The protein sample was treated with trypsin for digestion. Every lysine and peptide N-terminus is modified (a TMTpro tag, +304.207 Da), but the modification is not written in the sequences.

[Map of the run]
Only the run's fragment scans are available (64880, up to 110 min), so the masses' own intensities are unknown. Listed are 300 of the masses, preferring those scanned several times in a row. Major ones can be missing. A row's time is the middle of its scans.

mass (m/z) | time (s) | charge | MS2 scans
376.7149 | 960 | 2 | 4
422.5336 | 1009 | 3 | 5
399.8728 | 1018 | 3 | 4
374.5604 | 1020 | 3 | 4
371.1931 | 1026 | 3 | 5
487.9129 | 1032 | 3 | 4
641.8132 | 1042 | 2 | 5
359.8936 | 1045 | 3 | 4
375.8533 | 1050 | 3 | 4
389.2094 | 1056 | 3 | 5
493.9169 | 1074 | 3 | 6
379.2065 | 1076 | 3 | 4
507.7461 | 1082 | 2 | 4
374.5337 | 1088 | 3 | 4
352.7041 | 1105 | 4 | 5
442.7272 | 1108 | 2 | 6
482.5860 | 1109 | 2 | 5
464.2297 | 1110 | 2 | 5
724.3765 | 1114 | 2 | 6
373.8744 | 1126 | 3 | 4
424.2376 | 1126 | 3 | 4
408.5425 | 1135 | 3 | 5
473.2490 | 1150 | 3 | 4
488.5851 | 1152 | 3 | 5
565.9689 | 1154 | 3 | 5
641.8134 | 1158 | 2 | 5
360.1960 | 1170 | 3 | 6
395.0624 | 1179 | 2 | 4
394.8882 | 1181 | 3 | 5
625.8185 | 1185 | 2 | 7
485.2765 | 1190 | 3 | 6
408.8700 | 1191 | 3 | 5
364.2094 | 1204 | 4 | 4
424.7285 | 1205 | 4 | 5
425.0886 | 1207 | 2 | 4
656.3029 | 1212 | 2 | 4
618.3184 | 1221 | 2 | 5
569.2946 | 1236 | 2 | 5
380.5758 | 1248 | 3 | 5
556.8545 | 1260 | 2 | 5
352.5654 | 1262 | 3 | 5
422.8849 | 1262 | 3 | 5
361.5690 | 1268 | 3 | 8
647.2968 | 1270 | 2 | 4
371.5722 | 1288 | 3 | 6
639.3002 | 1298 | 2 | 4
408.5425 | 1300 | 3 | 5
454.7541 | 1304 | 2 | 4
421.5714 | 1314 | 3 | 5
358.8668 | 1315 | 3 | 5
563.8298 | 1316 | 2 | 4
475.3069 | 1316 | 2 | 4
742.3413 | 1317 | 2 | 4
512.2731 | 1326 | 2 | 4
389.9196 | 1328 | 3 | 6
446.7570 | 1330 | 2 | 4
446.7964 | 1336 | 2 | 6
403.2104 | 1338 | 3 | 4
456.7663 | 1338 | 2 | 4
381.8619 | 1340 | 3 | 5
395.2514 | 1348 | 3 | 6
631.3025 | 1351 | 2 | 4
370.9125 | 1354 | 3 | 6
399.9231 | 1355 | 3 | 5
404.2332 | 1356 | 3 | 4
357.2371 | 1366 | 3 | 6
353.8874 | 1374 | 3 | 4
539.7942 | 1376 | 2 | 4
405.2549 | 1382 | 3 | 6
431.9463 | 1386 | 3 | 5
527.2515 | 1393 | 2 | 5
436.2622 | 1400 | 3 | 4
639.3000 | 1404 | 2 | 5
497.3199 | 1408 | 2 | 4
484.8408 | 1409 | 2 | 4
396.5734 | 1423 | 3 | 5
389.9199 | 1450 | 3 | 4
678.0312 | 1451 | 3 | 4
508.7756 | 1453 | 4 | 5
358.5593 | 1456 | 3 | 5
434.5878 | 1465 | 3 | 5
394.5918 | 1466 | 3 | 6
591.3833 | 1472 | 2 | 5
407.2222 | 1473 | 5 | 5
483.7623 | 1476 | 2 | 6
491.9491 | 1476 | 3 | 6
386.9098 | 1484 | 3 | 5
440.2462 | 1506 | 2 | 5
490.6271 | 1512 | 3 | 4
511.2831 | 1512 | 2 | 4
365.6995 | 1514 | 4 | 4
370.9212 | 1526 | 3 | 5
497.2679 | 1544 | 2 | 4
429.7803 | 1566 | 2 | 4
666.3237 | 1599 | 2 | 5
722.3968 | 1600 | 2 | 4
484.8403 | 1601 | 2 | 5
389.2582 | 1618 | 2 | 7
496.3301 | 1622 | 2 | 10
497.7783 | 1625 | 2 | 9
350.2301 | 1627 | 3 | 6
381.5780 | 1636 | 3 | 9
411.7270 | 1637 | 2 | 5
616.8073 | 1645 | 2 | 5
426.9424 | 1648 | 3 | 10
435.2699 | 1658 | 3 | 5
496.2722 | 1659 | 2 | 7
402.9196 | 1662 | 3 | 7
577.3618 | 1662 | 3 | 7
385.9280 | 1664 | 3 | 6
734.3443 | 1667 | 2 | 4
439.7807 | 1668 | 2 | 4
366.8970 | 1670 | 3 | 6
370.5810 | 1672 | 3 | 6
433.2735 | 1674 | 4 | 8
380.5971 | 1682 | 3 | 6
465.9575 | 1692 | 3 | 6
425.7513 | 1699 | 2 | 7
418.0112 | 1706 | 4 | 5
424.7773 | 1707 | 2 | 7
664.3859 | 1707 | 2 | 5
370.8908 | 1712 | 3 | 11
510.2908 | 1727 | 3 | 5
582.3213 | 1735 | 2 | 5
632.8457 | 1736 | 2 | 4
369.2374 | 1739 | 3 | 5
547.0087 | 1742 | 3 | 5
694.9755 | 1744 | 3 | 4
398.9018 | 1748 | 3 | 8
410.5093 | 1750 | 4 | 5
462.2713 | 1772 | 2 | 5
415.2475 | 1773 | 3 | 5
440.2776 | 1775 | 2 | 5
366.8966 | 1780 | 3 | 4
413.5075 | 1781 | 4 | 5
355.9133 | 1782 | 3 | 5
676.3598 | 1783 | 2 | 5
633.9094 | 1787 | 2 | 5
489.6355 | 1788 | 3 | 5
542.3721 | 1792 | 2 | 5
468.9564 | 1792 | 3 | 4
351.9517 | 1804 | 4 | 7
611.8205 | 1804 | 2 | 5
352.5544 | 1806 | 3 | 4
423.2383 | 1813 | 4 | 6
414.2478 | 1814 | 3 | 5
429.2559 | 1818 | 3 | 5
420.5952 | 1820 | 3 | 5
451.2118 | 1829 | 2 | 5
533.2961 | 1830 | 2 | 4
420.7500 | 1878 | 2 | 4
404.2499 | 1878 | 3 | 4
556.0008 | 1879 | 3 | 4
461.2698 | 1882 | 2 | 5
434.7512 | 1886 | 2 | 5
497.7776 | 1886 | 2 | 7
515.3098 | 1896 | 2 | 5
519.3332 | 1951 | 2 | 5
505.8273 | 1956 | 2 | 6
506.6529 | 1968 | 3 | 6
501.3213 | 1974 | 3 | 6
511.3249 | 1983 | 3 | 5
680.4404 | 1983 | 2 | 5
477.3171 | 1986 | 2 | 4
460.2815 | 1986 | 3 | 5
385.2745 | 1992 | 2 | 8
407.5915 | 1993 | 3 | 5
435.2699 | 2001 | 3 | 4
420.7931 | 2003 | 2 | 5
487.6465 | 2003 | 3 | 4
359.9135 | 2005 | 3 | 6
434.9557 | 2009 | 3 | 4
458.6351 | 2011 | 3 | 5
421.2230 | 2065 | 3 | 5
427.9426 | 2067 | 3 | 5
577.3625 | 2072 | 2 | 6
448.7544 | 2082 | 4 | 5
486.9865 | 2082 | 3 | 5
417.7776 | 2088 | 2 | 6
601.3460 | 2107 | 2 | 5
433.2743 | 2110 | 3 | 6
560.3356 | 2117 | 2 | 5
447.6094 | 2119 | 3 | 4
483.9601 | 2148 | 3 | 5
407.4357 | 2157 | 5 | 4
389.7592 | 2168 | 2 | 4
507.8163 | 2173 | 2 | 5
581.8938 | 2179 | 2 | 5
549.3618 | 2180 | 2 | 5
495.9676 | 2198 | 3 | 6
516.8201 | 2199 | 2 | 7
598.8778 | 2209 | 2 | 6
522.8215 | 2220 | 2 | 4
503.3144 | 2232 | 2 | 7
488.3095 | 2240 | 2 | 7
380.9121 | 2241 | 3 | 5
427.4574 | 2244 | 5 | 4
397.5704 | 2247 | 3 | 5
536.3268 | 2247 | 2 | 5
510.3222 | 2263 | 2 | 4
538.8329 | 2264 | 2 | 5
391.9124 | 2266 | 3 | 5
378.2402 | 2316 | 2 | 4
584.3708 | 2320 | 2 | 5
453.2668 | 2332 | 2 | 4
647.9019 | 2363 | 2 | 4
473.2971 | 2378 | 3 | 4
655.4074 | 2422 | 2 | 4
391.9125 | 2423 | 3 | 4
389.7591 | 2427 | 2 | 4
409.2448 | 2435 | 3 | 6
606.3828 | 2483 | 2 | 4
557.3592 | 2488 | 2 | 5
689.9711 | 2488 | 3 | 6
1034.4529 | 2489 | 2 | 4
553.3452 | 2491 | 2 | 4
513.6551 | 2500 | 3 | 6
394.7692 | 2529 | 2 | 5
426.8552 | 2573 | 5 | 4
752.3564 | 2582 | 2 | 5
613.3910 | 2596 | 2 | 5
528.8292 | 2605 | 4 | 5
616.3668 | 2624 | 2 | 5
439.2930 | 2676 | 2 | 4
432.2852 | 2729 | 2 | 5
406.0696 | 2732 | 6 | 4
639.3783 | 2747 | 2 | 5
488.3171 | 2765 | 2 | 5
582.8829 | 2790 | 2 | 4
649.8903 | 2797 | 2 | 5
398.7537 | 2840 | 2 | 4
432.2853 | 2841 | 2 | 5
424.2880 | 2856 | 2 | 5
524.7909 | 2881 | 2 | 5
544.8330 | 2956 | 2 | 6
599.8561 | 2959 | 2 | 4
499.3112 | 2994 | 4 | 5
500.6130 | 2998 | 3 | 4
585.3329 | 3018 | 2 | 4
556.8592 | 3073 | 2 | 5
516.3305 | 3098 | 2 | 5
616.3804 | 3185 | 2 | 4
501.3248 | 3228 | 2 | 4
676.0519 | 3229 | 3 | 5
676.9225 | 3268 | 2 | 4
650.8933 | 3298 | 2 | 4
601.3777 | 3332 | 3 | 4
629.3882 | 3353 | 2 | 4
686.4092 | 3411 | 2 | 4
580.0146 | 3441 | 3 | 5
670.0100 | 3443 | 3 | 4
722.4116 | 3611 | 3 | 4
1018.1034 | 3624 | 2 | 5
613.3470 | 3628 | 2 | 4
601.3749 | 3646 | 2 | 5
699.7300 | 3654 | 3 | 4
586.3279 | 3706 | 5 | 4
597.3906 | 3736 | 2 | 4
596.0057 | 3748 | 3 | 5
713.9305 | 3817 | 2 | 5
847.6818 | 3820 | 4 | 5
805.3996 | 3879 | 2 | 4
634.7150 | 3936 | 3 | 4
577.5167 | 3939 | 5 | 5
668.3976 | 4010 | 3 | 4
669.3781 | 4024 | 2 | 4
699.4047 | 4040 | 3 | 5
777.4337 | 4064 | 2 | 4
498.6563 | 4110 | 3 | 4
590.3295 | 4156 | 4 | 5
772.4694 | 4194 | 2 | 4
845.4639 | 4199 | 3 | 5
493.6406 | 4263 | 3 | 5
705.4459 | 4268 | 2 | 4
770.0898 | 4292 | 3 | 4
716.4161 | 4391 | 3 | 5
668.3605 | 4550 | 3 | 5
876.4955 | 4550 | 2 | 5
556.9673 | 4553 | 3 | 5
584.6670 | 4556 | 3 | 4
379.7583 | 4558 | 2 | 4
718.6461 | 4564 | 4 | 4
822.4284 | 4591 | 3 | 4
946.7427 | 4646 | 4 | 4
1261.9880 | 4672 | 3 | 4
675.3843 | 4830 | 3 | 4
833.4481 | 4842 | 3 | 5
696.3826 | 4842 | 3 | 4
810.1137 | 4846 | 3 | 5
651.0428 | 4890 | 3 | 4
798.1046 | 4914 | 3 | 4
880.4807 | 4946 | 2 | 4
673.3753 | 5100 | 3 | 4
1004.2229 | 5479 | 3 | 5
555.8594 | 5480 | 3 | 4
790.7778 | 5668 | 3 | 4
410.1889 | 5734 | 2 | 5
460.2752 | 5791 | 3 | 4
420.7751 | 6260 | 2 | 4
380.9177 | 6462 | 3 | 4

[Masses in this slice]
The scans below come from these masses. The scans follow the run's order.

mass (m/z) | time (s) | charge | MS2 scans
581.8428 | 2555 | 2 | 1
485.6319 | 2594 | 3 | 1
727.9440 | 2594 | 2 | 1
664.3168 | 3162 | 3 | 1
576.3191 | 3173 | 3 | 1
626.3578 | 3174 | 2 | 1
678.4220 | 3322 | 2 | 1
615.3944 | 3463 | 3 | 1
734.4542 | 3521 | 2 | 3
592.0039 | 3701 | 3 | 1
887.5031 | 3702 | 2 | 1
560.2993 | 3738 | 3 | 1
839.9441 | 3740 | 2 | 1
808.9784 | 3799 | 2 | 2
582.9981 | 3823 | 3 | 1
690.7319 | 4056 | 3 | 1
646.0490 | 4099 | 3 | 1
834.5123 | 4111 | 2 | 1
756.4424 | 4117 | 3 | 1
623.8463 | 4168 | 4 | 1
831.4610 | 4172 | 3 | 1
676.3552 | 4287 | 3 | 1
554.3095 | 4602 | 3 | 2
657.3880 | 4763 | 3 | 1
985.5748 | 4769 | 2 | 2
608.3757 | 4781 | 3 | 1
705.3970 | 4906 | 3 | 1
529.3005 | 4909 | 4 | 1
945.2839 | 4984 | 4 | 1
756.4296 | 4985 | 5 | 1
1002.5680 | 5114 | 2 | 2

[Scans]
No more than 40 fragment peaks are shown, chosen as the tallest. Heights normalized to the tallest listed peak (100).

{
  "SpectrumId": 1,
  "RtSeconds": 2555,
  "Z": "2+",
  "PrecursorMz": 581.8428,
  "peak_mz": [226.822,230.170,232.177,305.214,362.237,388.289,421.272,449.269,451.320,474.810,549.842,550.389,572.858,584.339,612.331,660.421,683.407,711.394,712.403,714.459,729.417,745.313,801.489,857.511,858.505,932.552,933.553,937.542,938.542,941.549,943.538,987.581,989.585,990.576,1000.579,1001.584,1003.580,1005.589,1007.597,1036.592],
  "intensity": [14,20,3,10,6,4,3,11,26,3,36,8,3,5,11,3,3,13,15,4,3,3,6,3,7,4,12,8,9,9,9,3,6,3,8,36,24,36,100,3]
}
Assignment: not identified

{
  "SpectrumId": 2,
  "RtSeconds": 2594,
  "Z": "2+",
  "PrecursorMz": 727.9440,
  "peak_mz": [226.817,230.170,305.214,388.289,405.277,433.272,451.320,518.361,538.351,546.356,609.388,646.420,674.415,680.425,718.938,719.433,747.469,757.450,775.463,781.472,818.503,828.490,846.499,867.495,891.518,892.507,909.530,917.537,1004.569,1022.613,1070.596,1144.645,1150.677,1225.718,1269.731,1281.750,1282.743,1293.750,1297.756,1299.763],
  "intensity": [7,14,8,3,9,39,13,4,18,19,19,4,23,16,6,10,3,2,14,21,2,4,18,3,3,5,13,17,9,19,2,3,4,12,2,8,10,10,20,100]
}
Assignment: QLQTAASK
Reliability: 99%
Annotation: b_1+ at 433.272; b_3+ at 674.415; y_5+ at 781.472; b_2+ at 546.356; y_7+ at 1022.613; y_3+ at 609.388; y_2+ at 538.351; b_5+ at 846.499; b_6+ at 917.537; y_4+ at 680.425; b_4+ at 775.463; y_1+ at 451.320; y_6+ at 909.530; parent-NH3++ at 719.433; b_7+ at 1004.569; a_1+ at 405.277; whole tag at 305.214; parent-H2O++ at 718.938; y_6-NH3+ at 892.507; a_2+ at 518.361; b_5-H2O+ at 828.490; a_3+ at 646.420; y_6-H2O+ at 891.518; a_4+ at 747.469; a_5+ at 818.503; b_4-H2O+ at 757.450

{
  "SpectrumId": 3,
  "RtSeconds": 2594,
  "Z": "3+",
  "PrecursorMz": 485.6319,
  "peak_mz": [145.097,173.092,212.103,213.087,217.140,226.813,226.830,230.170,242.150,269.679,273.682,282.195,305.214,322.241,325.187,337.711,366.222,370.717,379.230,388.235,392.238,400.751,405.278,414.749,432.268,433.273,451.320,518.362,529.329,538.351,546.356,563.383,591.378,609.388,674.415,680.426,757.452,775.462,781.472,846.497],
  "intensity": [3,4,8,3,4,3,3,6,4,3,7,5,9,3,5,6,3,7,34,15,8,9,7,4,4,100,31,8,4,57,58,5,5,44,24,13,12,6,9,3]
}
Same neutral mass as scan 2, in a different charge state and at about the same time. Recurring here: scan 2's b_3+, b_4+, b_5+, y_1+, y_2+, y_3+, y_4+ and y_5+.
Assignment: QLQTAASK
Reliability: 99%
Annotation: b_1+ at 433.273; b_2+ at 546.356; y_2+ at 538.351; y_3+ at 609.388; y_1+ at 451.320; b_3+ at 674.415; y_4+ at 680.426; b_4-H2O+ at 757.452; whole tag at 305.214; y_5+ at 781.472; a_2+ at 518.362; a_1+ at 405.278; b_4+ at 775.462; y_3-H2O+ at 591.378; b_2-NH3+ at 529.329; internal TA at 173.092; internal LQ at 242.150; internal TA-CO at 145.097; y_2++ at 269.679; b_5+ at 846.497

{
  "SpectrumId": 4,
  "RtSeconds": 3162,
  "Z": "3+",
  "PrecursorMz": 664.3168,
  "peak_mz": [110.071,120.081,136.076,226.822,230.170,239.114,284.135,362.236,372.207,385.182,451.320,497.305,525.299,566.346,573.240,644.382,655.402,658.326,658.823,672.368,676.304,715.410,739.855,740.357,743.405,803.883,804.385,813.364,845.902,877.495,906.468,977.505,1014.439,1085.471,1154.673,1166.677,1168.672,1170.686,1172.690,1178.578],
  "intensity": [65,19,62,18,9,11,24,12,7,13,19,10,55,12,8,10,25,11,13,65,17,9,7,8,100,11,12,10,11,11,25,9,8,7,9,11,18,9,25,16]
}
Assignment: GYFAYASNHYQTHQ
Reliability: 99%
Annotation: b_4+ at 743.405; Imm-H at 110.071; b_3+ at 672.368; Imm-Y at 136.076; b_2+ at 525.299; b_5+ at 906.468; y_2+ at 284.135; Imm-F at 120.081; y_5+ at 676.304; b_8+ at 1178.578; y_3+ at 385.182; b_9++ isotope at 658.823; b_1+ at 362.236; b_11++ isotope at 804.385; b_12-NH3++ at 845.902; b_9++ at 658.326; b_11++ at 803.883; internal TH at 239.114; a_2+ at 497.305; y_6+ at 813.364; b_6+ at 977.505; a_4+ at 715.410; y_8+ at 1014.439; b_10++ isotope at 740.357; b_10++ at 739.855; y_9+ at 1085.471

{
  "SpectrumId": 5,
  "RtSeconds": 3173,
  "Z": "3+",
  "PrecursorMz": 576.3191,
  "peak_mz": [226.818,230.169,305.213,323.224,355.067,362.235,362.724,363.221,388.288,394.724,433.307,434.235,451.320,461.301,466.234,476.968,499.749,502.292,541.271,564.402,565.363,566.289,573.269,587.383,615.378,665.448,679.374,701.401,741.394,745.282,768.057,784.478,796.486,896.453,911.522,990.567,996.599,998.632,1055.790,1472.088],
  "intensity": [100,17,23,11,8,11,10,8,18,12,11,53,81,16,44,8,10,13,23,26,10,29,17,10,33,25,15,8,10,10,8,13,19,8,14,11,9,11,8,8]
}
Assignment: M(ox)NLHDMTIK
Reliability: 99%
Annotation: y_1+ at 451.320; b_5++ at 466.234; b_3-CH4SO+ at 615.378; b_2+ at 566.289; y_2+ at 564.402; y_3+ at 665.448; whole tag at 305.213; y_4+ at 796.486; b_7-H2O++ at 573.269; b_3+ at 679.374; y_5+ at 911.522; b_2-CH4SO+ at 502.292; y_1-H2O+ at 433.307

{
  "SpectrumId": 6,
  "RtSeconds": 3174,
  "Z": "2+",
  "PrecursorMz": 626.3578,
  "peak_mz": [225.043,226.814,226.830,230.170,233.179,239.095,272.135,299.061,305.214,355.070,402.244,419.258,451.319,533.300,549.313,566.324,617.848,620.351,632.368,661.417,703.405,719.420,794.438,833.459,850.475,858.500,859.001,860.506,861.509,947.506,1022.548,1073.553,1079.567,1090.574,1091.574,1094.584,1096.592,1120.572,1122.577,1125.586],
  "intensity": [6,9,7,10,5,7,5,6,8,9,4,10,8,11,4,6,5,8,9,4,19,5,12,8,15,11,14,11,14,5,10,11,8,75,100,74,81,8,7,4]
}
Assignment: NNVAFIGGR
Reliability: 99%
Annotation: b_4+ at 703.405; b_5+ at 850.475; b_2+ at 533.300; b_1+ at 419.258; b_3+ at 632.368; y_6+ at 620.351; y_8+ at 833.459; whole tag at 305.214; y_3-NH3+ at 272.135; parent-NH3++ at 617.848; y_7+ at 719.420; y_4+ at 402.244; y_5+ at 549.313

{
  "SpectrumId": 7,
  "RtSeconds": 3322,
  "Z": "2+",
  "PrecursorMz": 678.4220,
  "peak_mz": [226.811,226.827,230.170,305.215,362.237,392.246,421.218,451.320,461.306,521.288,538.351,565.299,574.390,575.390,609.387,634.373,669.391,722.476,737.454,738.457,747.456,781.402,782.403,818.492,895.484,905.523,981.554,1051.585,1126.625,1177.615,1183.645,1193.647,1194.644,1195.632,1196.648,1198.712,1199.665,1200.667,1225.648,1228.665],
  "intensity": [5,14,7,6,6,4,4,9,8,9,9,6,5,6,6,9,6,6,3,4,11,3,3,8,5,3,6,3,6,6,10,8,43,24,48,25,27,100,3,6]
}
Assignment: SEILASK
Reliability: 99%
Annotation: b_4+ at 747.456; y_1+ at 451.320; b_3+ at 634.373; y_2+ at 538.351; b_2+ at 521.288; b_5+ at 818.492; y_4+ at 722.476; y_3+ at 609.387; whole tag at 305.215; b_1+ at 392.246; b_6+ at 905.523

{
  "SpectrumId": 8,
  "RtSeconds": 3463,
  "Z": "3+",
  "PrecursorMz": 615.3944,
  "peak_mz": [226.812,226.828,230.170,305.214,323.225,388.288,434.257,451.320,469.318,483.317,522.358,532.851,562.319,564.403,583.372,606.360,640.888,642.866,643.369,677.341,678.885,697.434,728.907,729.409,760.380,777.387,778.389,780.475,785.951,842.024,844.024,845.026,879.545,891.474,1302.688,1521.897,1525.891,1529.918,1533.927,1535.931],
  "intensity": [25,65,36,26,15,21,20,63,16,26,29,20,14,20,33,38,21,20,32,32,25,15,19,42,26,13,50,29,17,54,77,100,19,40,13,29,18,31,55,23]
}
Assignment: EKVVSELK
Reliability: 99%
Annotation: y_1+ at 451.320; y_4+ at 780.475; whole tag at 305.214; b_3++ at 483.317; b_6++ at 640.888; b_4++ at 532.851; y_2+ at 564.403; b_1+ at 434.257; y_5+ at 879.545; b_7++ at 697.434

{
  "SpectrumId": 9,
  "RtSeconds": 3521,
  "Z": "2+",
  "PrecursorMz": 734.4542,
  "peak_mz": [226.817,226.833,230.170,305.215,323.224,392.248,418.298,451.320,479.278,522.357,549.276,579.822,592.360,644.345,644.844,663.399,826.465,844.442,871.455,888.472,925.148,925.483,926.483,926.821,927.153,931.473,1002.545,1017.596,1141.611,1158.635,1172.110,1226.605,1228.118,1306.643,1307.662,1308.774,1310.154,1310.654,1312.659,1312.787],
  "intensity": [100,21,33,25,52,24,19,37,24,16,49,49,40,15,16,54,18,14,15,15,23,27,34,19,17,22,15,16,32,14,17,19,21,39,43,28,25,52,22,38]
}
Assignment: unidentified

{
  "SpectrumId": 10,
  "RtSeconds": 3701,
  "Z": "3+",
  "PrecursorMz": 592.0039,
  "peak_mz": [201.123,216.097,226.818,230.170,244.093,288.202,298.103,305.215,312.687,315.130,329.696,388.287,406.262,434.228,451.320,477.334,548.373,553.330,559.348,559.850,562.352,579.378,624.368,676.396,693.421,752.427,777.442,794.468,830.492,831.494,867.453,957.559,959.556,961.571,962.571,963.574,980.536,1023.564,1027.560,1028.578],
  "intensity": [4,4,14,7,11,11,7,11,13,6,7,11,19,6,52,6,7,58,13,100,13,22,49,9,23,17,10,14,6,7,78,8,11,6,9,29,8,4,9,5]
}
Assignment: TFAQDLTNQK
Reliability: 99%
Annotation: b_5+ at 867.453; b_2+ at 553.330; y_1+ at 451.320; b_3+ at 624.368; y_3+ at 693.421; y_2+ at 579.378; b_1+ at 406.262; b_4+ at 752.427; y_4+ at 794.468; y_2-NH3+ at 562.352; whole tag at 305.215; internal QD at 244.093; y_4-NH3+ at 777.442; y_3-NH3+ at 676.396; b_6+ at 980.536; internal AQD at 315.130; internal TN at 216.097

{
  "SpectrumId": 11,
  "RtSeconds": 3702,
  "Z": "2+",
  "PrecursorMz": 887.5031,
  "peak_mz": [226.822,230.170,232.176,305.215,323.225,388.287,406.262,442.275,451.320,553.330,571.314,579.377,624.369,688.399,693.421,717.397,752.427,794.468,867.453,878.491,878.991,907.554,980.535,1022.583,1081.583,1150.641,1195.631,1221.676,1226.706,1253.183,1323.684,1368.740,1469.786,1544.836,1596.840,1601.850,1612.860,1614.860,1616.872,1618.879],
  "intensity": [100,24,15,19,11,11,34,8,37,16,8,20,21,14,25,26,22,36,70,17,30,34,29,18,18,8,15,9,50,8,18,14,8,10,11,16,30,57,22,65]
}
Same neutral mass as scan 10, at another charge and at about the same time. Shared peaks include that scan's b_3+, b_4+, b_5+, b_6+, y_1+, y_2+, y_3+ and y_4+.
Assignment: TFAQDLTNQK
Reliability: 99%
Annotation: b_5+ at 867.453; y_1+ at 451.320; y_4+ at 794.468; b_1+ at 406.262; y_5+ at 907.554; parent-NH3++ at 878.991; b_6+ at 980.535; y_3+ at 693.421; b_4+ at 752.427; b_3+ at 624.369; y_2+ at 579.377; whole tag at 305.215; y_6+ at 1022.583; b_9+ at 1323.684; b_7+ at 1081.583; parent-H2O++ at 878.491; b_2+ at 553.330; b_8+ at 1195.631; y_9+ at 1368.740; y_8+ at 1221.676; y_7+ at 1150.641

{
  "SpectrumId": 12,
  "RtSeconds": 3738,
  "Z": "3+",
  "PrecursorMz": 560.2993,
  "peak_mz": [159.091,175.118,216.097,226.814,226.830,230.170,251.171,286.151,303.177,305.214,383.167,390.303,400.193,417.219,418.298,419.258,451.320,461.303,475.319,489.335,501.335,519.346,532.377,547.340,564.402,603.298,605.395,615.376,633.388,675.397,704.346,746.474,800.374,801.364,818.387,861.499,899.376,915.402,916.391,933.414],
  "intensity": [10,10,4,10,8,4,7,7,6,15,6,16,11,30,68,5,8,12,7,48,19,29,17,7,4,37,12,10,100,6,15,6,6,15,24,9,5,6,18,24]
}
Assignment: LTNIDNTWNQR
Reliability: 99%
Annotation: b_3+ at 633.388; b_1+ at 418.298; y_4+ at 603.298; y_3+ at 417.219; b_2+ at 519.346; y_6+ at 818.387; y_7+ at 933.414; b_2-H2O+ at 501.335; y_7-NH3+ at 916.391; a_1+ at 390.303; whole tag at 305.214; y_5+ at 704.346; y_6-NH3+ at 801.364; a_3+ at 605.395; y_3-NH3+ at 400.193; Imm-W at 159.091; b_3-H2O+ at 615.376; y_1+ at 175.118; b_5+ at 861.499; y_2-NH3+ at 286.151; y_7-H2O+ at 915.402; y_6-H2O+ at 800.374; b_4+ at 746.474; y_2+ at 303.177; internal TN at 216.097

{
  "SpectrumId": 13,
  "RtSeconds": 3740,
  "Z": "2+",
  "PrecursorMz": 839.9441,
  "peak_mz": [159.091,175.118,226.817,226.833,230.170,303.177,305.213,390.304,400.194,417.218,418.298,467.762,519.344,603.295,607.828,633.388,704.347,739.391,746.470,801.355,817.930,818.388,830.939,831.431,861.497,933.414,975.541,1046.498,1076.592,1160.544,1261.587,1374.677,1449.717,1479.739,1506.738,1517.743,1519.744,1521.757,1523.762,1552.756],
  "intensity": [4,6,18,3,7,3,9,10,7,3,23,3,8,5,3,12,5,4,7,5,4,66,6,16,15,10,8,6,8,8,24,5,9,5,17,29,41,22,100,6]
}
Same neutral mass as scan 12, in a different charge state and at about the same time. Recurring here: scan 12's b_5+, y_1+, y_2+, y_3+, y_4+, y_5+, y_6+ and y_7+.
Assignment: LTNIDNTWNQR
Reliability: 99%
Annotation: y_6+ at 818.388; y_10+ at 1261.587; b_1+ at 418.298; parent-NH3++ at 831.431; b_5+ at 861.497; b_3+ at 633.388; y_7+ at 933.414; a_1+ at 390.304; whole tag at 305.213; b_7+ at 1076.592; y_9+ at 1160.544; b_6+ at 975.541; b_2+ at 519.344; b_4+ at 746.470; y_3-NH3+ at 400.194; parent-H2O++ at 830.939; y_1+ at 175.118; y_8+ at 1046.498; y_4+ at 603.295; y_5+ at 704.347; y_6-NH3+ at 801.355; Imm-W at 159.091; y_2+ at 303.177; y_3+ at 417.218

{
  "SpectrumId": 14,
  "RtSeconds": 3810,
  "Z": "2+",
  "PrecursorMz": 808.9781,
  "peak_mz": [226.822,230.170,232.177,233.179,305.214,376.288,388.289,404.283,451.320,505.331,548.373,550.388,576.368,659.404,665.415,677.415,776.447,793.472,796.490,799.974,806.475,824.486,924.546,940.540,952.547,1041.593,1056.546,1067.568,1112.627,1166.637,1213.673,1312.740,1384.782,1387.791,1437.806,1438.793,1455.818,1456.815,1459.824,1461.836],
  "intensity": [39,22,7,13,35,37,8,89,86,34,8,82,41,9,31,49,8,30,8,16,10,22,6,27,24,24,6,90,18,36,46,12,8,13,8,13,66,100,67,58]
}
Assignment: VTATFQDVK
Reliability: 99%
Annotation: b_7+ at 1067.568; b_1+ at 404.283; y_1+ at 451.320; y_2+ at 550.388; b_4+ at 677.415; y_8+ at 1213.673; b_3+ at 576.368; a_1+ at 376.288; b_8+ at 1166.637; whole tag at 305.214; b_2+ at 505.331; y_3+ at 665.415; y_4+ at 793.472; y_5+ at 940.540; b_6+ at 952.547; y_6+ at 1041.593; b_5+ at 824.486; y_7+ at 1112.627; parent-H2O++ at 799.974; b_5-H2O+ at 806.475; b_4-H2O+ at 659.404; y_4-NH3+ at 776.447; a_3+ at 548.373; a_5+ at 796.490; a_6+ at 924.546

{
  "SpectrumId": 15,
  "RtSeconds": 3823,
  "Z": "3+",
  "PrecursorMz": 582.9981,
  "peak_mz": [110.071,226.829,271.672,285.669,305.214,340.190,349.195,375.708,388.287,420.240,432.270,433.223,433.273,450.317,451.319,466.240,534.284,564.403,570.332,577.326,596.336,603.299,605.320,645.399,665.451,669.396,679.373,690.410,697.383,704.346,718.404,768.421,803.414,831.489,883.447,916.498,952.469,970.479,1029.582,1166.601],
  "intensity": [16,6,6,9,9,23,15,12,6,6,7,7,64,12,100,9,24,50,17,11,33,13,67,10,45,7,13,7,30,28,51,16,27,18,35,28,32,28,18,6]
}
Assignment: DNAIILVTHYQR
Reliability: 99%
Annotation: b_3+ at 605.320; b_4+ at 718.404; y_7+ at 916.498; y_5+ at 704.346; y_6+ at 803.414; b_2+ at 534.284; b_5+ at 831.489; y_8+ at 1029.582; Imm-H at 110.071; y_4+ at 603.299; parent-NH3+++ at 577.326; whole tag at 305.214; y_3+ at 466.240; a_4+ at 690.410; b_1+ at 420.240
Likely interfering peptide: QYTADSLTLK (3+, m/z 583.34): y_1+ at 451.319; y_2+ at 564.403; b_2+ at 596.336; y_3+ at 665.451; b_3+ at 697.383; b_4+ at 768.421; b_5+ at 883.447; b_6+ at 970.479

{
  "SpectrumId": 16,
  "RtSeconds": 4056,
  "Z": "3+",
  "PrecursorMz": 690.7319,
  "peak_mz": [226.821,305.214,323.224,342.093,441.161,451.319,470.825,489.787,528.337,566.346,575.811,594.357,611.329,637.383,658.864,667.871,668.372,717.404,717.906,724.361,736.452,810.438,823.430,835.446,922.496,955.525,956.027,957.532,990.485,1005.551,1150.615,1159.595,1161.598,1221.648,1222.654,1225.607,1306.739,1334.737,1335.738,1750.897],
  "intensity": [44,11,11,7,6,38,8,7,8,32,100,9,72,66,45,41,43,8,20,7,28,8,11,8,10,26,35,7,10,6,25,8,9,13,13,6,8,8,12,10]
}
Assignment: RAIFGEGDALVADK
Reliability: 95%
Annotation: b_8++ at 575.811; b_9++ at 611.329; y_3+ at 637.383; b_10-H2O++ at 658.864; b_10++ isotope at 668.372; b_10++ at 667.871; y_1+ at 451.319; y_2+ at 566.346; y_4+ at 736.452; b_8+ at 1150.615; b_9+ isotope at 1222.654; b_9+ at 1221.648; whole tag at 305.214; b_3++ at 323.224; b_11++ at 717.404; a_10+ at 1306.739; b_13++ at 810.438; b_10+ at 1334.737; b_6++ at 489.787

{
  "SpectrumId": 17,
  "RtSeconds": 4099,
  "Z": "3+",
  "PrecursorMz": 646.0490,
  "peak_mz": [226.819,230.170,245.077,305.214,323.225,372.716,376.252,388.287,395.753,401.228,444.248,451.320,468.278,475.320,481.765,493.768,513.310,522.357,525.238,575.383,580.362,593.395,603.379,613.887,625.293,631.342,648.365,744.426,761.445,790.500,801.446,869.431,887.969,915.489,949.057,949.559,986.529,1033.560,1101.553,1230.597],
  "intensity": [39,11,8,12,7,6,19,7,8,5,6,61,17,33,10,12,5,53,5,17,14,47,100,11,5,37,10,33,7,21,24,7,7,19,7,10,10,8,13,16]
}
Assignment: GAGTGLSGGALPLEK
Reliability: 90%
Annotation: y_1+ at 451.320; y_4+ at 790.500; y_2+ at 580.362; whole tag at 305.214; b_5+ at 648.365; y_4++ at 395.753; b_10+ at 1033.560; b_6+ at 761.445
Likely interfering peptide: YYLGNADEIAAK (3+, m/z 646.03): y_2+ at 522.357; y_3+ at 593.395; b_2+ at 631.342; b_3+ at 744.426; b_4+ at 801.446; b_5+ at 915.489; b_6+ at 986.529; b_7+ at 1101.553; b_8+ at 1230.597

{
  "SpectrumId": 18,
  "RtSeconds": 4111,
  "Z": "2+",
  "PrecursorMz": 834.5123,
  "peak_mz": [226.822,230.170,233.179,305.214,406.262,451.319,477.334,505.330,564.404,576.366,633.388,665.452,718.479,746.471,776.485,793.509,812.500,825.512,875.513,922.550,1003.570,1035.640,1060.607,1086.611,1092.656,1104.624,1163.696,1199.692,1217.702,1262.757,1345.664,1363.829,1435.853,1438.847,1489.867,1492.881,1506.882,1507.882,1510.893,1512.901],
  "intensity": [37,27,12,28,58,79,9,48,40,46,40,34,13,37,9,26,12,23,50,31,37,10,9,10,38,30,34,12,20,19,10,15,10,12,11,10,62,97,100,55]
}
Assignment: TVAGLEQTLK
Reliability: 99%
Annotation: y_1+ at 451.319; b_1+ at 406.262; b_6+ at 875.513; b_2+ at 505.330; b_3+ at 576.366; y_2+ at 564.404; b_4+ at 633.388; y_7+ at 1092.656; b_7+ at 1003.570; b_5+ at 746.471; y_3+ at 665.452; y_8+ at 1163.696; y_5+ at 922.550; b_8+ at 1104.624; whole tag at 305.214; y_4+ at 793.509; parent-H2O++ at 825.512; b_9+ at 1217.702; y_9+ at 1262.757; a_5+ at 718.479; b_9-H2O+ at 1199.692; b_8-H2O+ at 1086.611; y_6+ at 1035.640; a_2+ at 477.334; y_4-NH3+ at 776.485

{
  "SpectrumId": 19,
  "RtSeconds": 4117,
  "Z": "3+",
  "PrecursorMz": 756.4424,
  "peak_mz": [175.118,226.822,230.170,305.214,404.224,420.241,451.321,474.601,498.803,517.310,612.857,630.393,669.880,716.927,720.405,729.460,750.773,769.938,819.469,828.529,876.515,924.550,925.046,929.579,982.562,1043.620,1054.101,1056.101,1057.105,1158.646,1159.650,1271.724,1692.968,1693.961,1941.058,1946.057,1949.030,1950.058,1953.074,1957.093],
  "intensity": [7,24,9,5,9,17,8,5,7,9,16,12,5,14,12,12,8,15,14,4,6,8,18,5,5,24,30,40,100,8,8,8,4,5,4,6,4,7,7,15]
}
Assignment: DSGKLDNTVVIITAGR
Reliability: 99%
Annotation: y_10+ at 1043.620; b_1+ at 420.241; b_6++ at 612.857; b_9++ at 769.938; b_10++ at 819.469; b_8++ at 720.405; y_6+ at 630.393; y_7+ at 729.460; y_5+ at 517.310; y_4+ at 404.224; y_11+ isotope at 1159.650; parent-NH3+++ at 750.773; y_12+ at 1271.724; y_15++ at 924.550; y_11+ at 1158.646; y_1+ at 175.118; b_4++ at 498.803; whole tag at 305.214; y_9+ at 929.579; b_7++ at 669.880; y_8+ at 828.529

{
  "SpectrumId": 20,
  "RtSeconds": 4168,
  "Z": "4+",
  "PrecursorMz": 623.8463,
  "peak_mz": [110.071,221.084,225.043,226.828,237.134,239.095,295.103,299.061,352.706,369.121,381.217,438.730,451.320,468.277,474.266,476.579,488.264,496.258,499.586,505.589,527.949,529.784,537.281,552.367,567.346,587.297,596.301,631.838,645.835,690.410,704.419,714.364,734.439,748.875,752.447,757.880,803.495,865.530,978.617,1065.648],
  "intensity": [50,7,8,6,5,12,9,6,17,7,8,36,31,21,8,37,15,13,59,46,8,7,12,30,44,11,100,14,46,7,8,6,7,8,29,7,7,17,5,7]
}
Assignment: YVHGDVTDVHSLLEATK
Reliability: 99%
Annotation: b_8++ at 596.301; Imm-H at 110.071; b_9++ at 645.835; b_11+++ at 505.589; b_2+ at 567.346; b_10+++ at 476.579; b_5++ at 438.730; y_1+ at 451.320; y_2+ at 552.367; y_4+ at 752.447; b_1+ at 468.277; b_3++ at 352.706; y_5+ at 865.530; b_6++ at 488.264; b_8-H2O++ at 587.297; b_4++ at 381.217; b_11-H2O++ at 748.875; b_7-H2O++ at 529.784; y_7+ at 1065.648; y_4-H2O+ at 734.439; b_11++ at 757.880; b_10++ at 714.364; internal VH at 237.134; y_6+ at 978.617

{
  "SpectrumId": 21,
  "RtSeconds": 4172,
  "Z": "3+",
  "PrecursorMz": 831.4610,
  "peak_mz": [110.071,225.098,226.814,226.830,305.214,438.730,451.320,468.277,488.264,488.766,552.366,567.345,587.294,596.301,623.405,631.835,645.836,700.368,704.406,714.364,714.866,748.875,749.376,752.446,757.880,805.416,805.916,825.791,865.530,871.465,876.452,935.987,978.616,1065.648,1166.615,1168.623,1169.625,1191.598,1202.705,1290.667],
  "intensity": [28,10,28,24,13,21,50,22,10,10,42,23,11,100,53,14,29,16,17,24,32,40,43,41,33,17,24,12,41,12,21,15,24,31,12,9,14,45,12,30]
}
Same neutral mass as scan 20, at another charge and at about the same time. The peaks in common include that scan's b_10++, b_11++, y_1+, y_2+, y_4+, y_5+, y_6+ and y_7+.
Assignment: YVHGDVTDVHSLLEATK
Reliability: 99%
Annotation: b_8++ at 596.301; y_3+ at 623.405; y_1+ at 451.320; b_8+ at 1191.598; b_11-H2O++ isotope at 749.376; y_2+ at 552.366; y_5+ at 865.530; y_4+ at 752.446; b_11-H2O++ at 748.875; b_11++ at 757.880; b_10++ isotope at 714.866; y_7+ at 1065.648; b_9+ at 1290.667; b_9++ at 645.836; Imm-H at 110.071; b_12-H2O++ isotope at 805.916; y_6+ at 978.616; b_10++ at 714.364; b_2+ at 567.345; b_1+ at 468.277; b_5++ at 438.730; b_5+ at 876.452; b_12-H2O++ at 805.416; b_3+ at 704.406; whole tag at 305.214; y_8+ at 1202.705; parent-NH3+++ at 825.791; b_8-H2O++ at 587.294; b_6++ isotope at 488.766; b_6++ at 488.264; internal HS at 225.098

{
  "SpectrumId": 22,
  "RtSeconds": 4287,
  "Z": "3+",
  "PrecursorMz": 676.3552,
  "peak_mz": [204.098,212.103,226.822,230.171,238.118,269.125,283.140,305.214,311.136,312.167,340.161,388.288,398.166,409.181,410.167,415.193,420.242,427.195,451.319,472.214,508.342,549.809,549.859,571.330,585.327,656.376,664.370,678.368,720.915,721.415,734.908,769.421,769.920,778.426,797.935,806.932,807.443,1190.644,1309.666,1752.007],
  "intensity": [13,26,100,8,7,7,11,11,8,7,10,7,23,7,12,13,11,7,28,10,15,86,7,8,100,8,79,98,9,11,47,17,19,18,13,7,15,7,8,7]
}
Assignment: DKMDAWLSGPNAN
Reliability: 99%
Annotation: b_5++ at 585.327; b_6++ at 678.368; b_4++ at 549.809; b_7++ at 734.908; internal PN at 212.103; y_4-NH3+ at 398.166; b_8-H2O++ isotope at 769.920; b_8++ at 778.426; b_8-H2O++ at 769.421; b_9-H2O++ at 797.935; y_4+ at 415.193; y_2+ at 204.098; b_1+ at 420.242; whole tag at 305.214; internal PNA at 283.140; internal GPNA at 340.161; y_5+ at 472.214; internal GPN at 269.125; b_9++ at 806.932

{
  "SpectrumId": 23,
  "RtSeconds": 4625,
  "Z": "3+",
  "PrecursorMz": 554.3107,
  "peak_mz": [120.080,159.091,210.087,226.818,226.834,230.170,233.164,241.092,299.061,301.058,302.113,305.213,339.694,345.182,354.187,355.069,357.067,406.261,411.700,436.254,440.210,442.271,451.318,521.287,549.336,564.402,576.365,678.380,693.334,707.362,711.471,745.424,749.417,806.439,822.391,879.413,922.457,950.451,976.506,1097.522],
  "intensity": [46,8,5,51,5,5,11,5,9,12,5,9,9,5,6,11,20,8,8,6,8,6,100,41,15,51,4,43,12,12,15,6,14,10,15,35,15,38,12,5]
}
Assignment: TDWDGAFLK
Reliability: 99%
Annotation: y_1+ at 451.318; y_2+ at 564.402; Imm-F at 120.080; b_2+ at 521.287; b_6+ at 950.451; b_5+ at 879.413; b_4+ at 822.391; a_6+ at 922.457; y_3+ at 711.471; b_3+ at 707.362; whole tag at 305.213; Imm-W at 159.091; b_1+ at 406.261; b_7+ at 1097.522; internal DW at 302.113

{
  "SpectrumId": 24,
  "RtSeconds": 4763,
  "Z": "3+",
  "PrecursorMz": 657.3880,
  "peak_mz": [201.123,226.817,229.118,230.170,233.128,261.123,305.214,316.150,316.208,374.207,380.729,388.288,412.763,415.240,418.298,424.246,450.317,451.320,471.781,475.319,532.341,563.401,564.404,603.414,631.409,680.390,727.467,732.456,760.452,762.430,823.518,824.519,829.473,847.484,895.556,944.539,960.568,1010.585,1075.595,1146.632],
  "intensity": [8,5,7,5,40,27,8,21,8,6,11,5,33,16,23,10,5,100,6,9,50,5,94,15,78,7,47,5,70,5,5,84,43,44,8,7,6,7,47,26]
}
Assignment: IGGVESLDAPYLK
Reliability: 99%
Annotation: y_1+ at 451.320; y_2+ at 564.404; y_4+ at 824.519; b_4+ at 631.409; b_5+ at 760.452; b_3+ at 532.341; y_3+ at 727.467; b_8+ at 1075.595; b_6+ at 847.484; b_6-H2O+ at 829.473; internal PY-CO at 233.128; y_4++ at 412.763; internal PY at 261.123; b_9+ at 1146.632; b_1+ at 418.298; internal VES at 316.150; a_4+ at 603.414; b_2+ at 475.319; internal SL at 201.123; whole tag at 305.214; y_5+ at 895.556; y_6+ at 1010.585; internal VE at 229.118; internal PYL at 374.207; b_7+ at 960.568; a_5+ at 732.456

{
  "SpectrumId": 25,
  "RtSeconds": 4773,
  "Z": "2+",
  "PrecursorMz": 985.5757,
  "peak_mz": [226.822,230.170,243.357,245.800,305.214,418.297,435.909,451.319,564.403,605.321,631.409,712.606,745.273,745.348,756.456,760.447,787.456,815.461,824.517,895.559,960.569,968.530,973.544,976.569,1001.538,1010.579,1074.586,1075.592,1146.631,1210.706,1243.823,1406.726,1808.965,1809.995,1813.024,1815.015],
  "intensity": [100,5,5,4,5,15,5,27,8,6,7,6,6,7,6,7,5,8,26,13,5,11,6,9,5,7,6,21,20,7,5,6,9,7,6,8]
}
Same neutral mass as scan 24, at another charge and at about the same time. The peaks in common include that scan's b_7+, b_8+, b_9+, y_1+, y_2+, y_4+, y_5+ and y_6+.
Assignment: IGGVESLDAPYLK
Reliability: 99%
Annotation: y_1+ at 451.319; y_4+ at 824.517; b_8+ at 1075.592; b_9+ at 1146.631; b_1+ at 418.297; y_5+ at 895.559; parent-H2O++ at 976.569; y_2+ at 564.403; b_4+ at 631.409; y_6+ at 1010.579; y_8+ at 1210.706; b_5+ at 760.447; b_7+ at 960.569; whole tag at 305.214

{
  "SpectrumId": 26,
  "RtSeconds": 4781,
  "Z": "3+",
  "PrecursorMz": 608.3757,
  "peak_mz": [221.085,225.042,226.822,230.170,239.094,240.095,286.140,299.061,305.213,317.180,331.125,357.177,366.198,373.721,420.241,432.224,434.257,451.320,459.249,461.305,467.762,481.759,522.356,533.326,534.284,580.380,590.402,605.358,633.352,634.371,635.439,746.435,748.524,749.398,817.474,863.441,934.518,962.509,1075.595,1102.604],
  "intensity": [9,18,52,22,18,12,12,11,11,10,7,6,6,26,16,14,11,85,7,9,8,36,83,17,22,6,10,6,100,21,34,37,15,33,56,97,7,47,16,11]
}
Assignment: EVTDNVLLIAK
Reliability: 99%
Annotation: b_5+ at 863.441; y_1+ at 451.320; y_2+ at 522.356; b_6+ at 962.509; y_3+ at 635.439; b_4+ at 749.398; b_3+ at 634.371; b_2+ at 533.326; b_7+ at 1075.595; y_4+ at 748.524; whole tag at 305.213; b_1+ at 434.257; a_6+ at 934.518; internal TDN at 331.125

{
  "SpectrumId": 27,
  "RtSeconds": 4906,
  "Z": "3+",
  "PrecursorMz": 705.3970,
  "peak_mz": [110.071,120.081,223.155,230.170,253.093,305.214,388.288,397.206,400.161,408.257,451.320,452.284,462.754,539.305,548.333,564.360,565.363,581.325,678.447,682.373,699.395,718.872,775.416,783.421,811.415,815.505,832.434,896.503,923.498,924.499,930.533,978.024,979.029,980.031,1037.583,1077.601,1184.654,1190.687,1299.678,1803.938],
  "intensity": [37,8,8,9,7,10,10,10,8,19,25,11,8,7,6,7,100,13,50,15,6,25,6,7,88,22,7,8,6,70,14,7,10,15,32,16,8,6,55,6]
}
Assignment: FETEIIFDHINK
Reliability: 99%
Annotation: y_2+ at 565.363; b_4+ at 811.415; b_5+ at 924.499; b_8+ at 1299.678; y_3+ at 678.447; Imm-H at 110.071; b_6+ at 1037.583; b_9++ at 718.872; y_1+ at 451.320; y_4+ at 815.505; y_4++ at 408.257; y_6+ at 1077.601; b_3+ at 682.373; y_5+ at 930.533; b_2+ at 581.325; b_1+ at 452.284; whole tag at 305.214; a_5+ at 896.503; b_7+ at 1184.654; Imm-F at 120.081; internal FDH at 400.161; internal DH at 253.093; y_6++ at 539.305; b_11++ at 832.434; a_4+ at 783.421; y_2-NH3+ at 548.333; parent-H2O+++ at 699.395; y_7+ at 1190.687; b_10++ at 775.416

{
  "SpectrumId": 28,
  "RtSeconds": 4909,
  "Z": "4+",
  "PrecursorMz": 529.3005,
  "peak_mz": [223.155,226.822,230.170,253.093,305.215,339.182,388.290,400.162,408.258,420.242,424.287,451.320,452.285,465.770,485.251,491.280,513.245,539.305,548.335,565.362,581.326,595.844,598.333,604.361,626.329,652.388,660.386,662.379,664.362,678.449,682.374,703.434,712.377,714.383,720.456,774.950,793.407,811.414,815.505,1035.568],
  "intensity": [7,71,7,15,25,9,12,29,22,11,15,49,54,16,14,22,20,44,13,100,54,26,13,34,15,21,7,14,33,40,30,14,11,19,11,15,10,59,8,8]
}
The same neutral mass as scan 27, in a different charge state and at about the same time. Shared peaks include that scan's b_3+, b_4+, y_1+, y_2+, y_3+, y_4+, y_4++ and y_6++.
Assignment: FETEIIFDHINK
Reliability: 99%
Annotation: y_2+ at 565.362; b_4+ at 811.414; b_2+ at 581.326; b_1+ at 452.285; y_1+ at 451.320; y_6++ at 539.305; y_3+ at 678.449; b_3-H2O+ at 664.362; b_3+ at 682.374; internal FDH at 400.162; y_7++ at 595.844; whole tag at 305.215; y_4++ at 408.258; y_8++ at 652.388; internal IFDH at 513.245; y_5++ at 465.770; a_1+ at 424.287; internal DH at 253.093; y_2-NH3+ at 548.335; b_4-H2O+ at 793.407; y_4+ at 815.505

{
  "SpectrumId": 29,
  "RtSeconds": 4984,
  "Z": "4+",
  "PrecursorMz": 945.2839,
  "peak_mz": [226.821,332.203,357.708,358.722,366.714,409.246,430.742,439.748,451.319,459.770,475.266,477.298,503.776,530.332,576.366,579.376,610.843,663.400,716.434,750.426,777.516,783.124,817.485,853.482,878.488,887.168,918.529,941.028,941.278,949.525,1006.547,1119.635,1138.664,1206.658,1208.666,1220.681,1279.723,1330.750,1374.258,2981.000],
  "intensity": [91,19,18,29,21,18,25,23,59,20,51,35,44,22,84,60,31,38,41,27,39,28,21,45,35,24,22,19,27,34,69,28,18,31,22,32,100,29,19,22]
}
Assignment: TAVSSQAGLTPDAGNIKGEILDITTHQK
Reliability: 99%
Annotation: y_18++ at 1279.723; b_3+ at 576.366; b_8+ at 1006.547; y_2+ at 579.376; y_1+ at 451.319; y_18+++ at 853.482; y_3+ at 716.434; b_4+ at 663.400; b_2+ at 477.298; b_6+ at 878.488; b_7+ at 949.525; b_10+ at 1220.681; y_3++ at 358.722; b_9+ at 1119.635; b_5+ at 750.426; parent-NH3++++ isotope at 941.278; y_19+++ at 887.168; y_5+ at 918.529; y_4+ at 817.485; y_5++ at 459.770; parent-NH3++++ at 941.028; b_22++ at 1374.258; y_4++ at 409.246

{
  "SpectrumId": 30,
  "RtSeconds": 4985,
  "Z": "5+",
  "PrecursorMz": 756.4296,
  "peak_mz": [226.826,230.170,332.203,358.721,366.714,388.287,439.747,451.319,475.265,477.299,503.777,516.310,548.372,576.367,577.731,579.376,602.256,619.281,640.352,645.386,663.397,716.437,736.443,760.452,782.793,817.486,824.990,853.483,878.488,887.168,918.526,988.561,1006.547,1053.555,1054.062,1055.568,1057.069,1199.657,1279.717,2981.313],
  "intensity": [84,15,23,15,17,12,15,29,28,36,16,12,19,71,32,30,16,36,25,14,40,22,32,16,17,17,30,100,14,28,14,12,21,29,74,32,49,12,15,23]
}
Same neutral mass as scan 29, at another charge and at about the same time. The peaks in common include scan 29's y_2+, y_3+, y_3++, y_4+, y_5+, y_18++, y_18+++ and y_19+++.
Assignment: TAVSSQAGLTPDAGNIKGEILDITTHQK
Reliability: 99%
Annotation: y_18+++ at 853.483; b_3+ at 576.367; b_4+ at 663.397; b_2+ at 477.299; y_2+ at 579.376; y_1+ at 451.319; y_19+++ at 887.168; y_3+ at 716.437; b_8+ at 1006.547; a_3+ at 548.372; y_4+ at 817.486; y_16+++ at 782.793; y_3++ at 358.721; y_18++ at 1279.717; b_4-H2O+ at 645.386; y_5+ at 918.526; b_6+ at 878.488; y_6++ at 516.310

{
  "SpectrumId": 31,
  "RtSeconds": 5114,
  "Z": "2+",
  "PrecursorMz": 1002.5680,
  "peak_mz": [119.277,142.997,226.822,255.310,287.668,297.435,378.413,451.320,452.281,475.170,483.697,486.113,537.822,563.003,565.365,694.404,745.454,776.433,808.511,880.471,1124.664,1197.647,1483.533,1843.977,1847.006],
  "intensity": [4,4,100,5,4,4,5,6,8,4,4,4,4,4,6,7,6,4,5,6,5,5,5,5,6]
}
Assignment: FIEADGFLINEK
Reliability: 99%
Annotation: b_1+ at 452.281; b_3+ at 694.404; y_1+ at 451.320; b_5+ at 880.471; b_2+ at 565.365; y_7+ at 1124.664; b_8+ at 1197.647

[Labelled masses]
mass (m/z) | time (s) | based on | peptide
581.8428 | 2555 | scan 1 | unassigned
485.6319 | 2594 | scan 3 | QLQTAASK
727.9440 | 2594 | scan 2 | QLQTAASK
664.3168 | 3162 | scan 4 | GYFAYASNHYQTHQ
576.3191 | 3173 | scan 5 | M(ox)NLHDMTIK
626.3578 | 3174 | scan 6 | NNVAFIGGR
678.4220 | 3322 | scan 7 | SEILASK
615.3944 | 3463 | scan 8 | EKVVSELK
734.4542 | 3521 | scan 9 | unassigned
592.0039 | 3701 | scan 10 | TFAQDLTNQK
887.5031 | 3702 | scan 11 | TFAQDLTNQK
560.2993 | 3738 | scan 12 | LTNIDNTWNQR
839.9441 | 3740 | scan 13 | LTNIDNTWNQR
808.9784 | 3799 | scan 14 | VTATFQDVK
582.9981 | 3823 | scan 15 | DNAIILVTHYQR
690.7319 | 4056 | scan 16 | RAIFGEGDALVADK
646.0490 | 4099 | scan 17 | GAGTGLSGGALPLEK
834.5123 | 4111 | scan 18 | TVAGLEQTLK
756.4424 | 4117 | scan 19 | DSGKLDNTVVIITAGR
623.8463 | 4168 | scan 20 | YVHGDVTDVHSLLEATK
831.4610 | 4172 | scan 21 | YVHGDVTDVHSLLEATK
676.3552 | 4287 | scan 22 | DKMDAWLSGPNAN
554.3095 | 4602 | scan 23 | TDWDGAFLK
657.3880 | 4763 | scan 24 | IGGVESLDAPYLK
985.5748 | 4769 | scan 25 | IGGVESLDAPYLK
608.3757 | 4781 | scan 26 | EVTDNVLLIAK
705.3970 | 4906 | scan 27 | FETEIIFDHINK
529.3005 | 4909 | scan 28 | FETEIIFDHINK
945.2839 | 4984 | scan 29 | TAVSSQAGLTPDAGNIKGEILDITTHQK
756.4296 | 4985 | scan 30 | TAVSSQAGLTPDAGNIKGEILDITTHQK
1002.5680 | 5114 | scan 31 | FIEADGFLINEK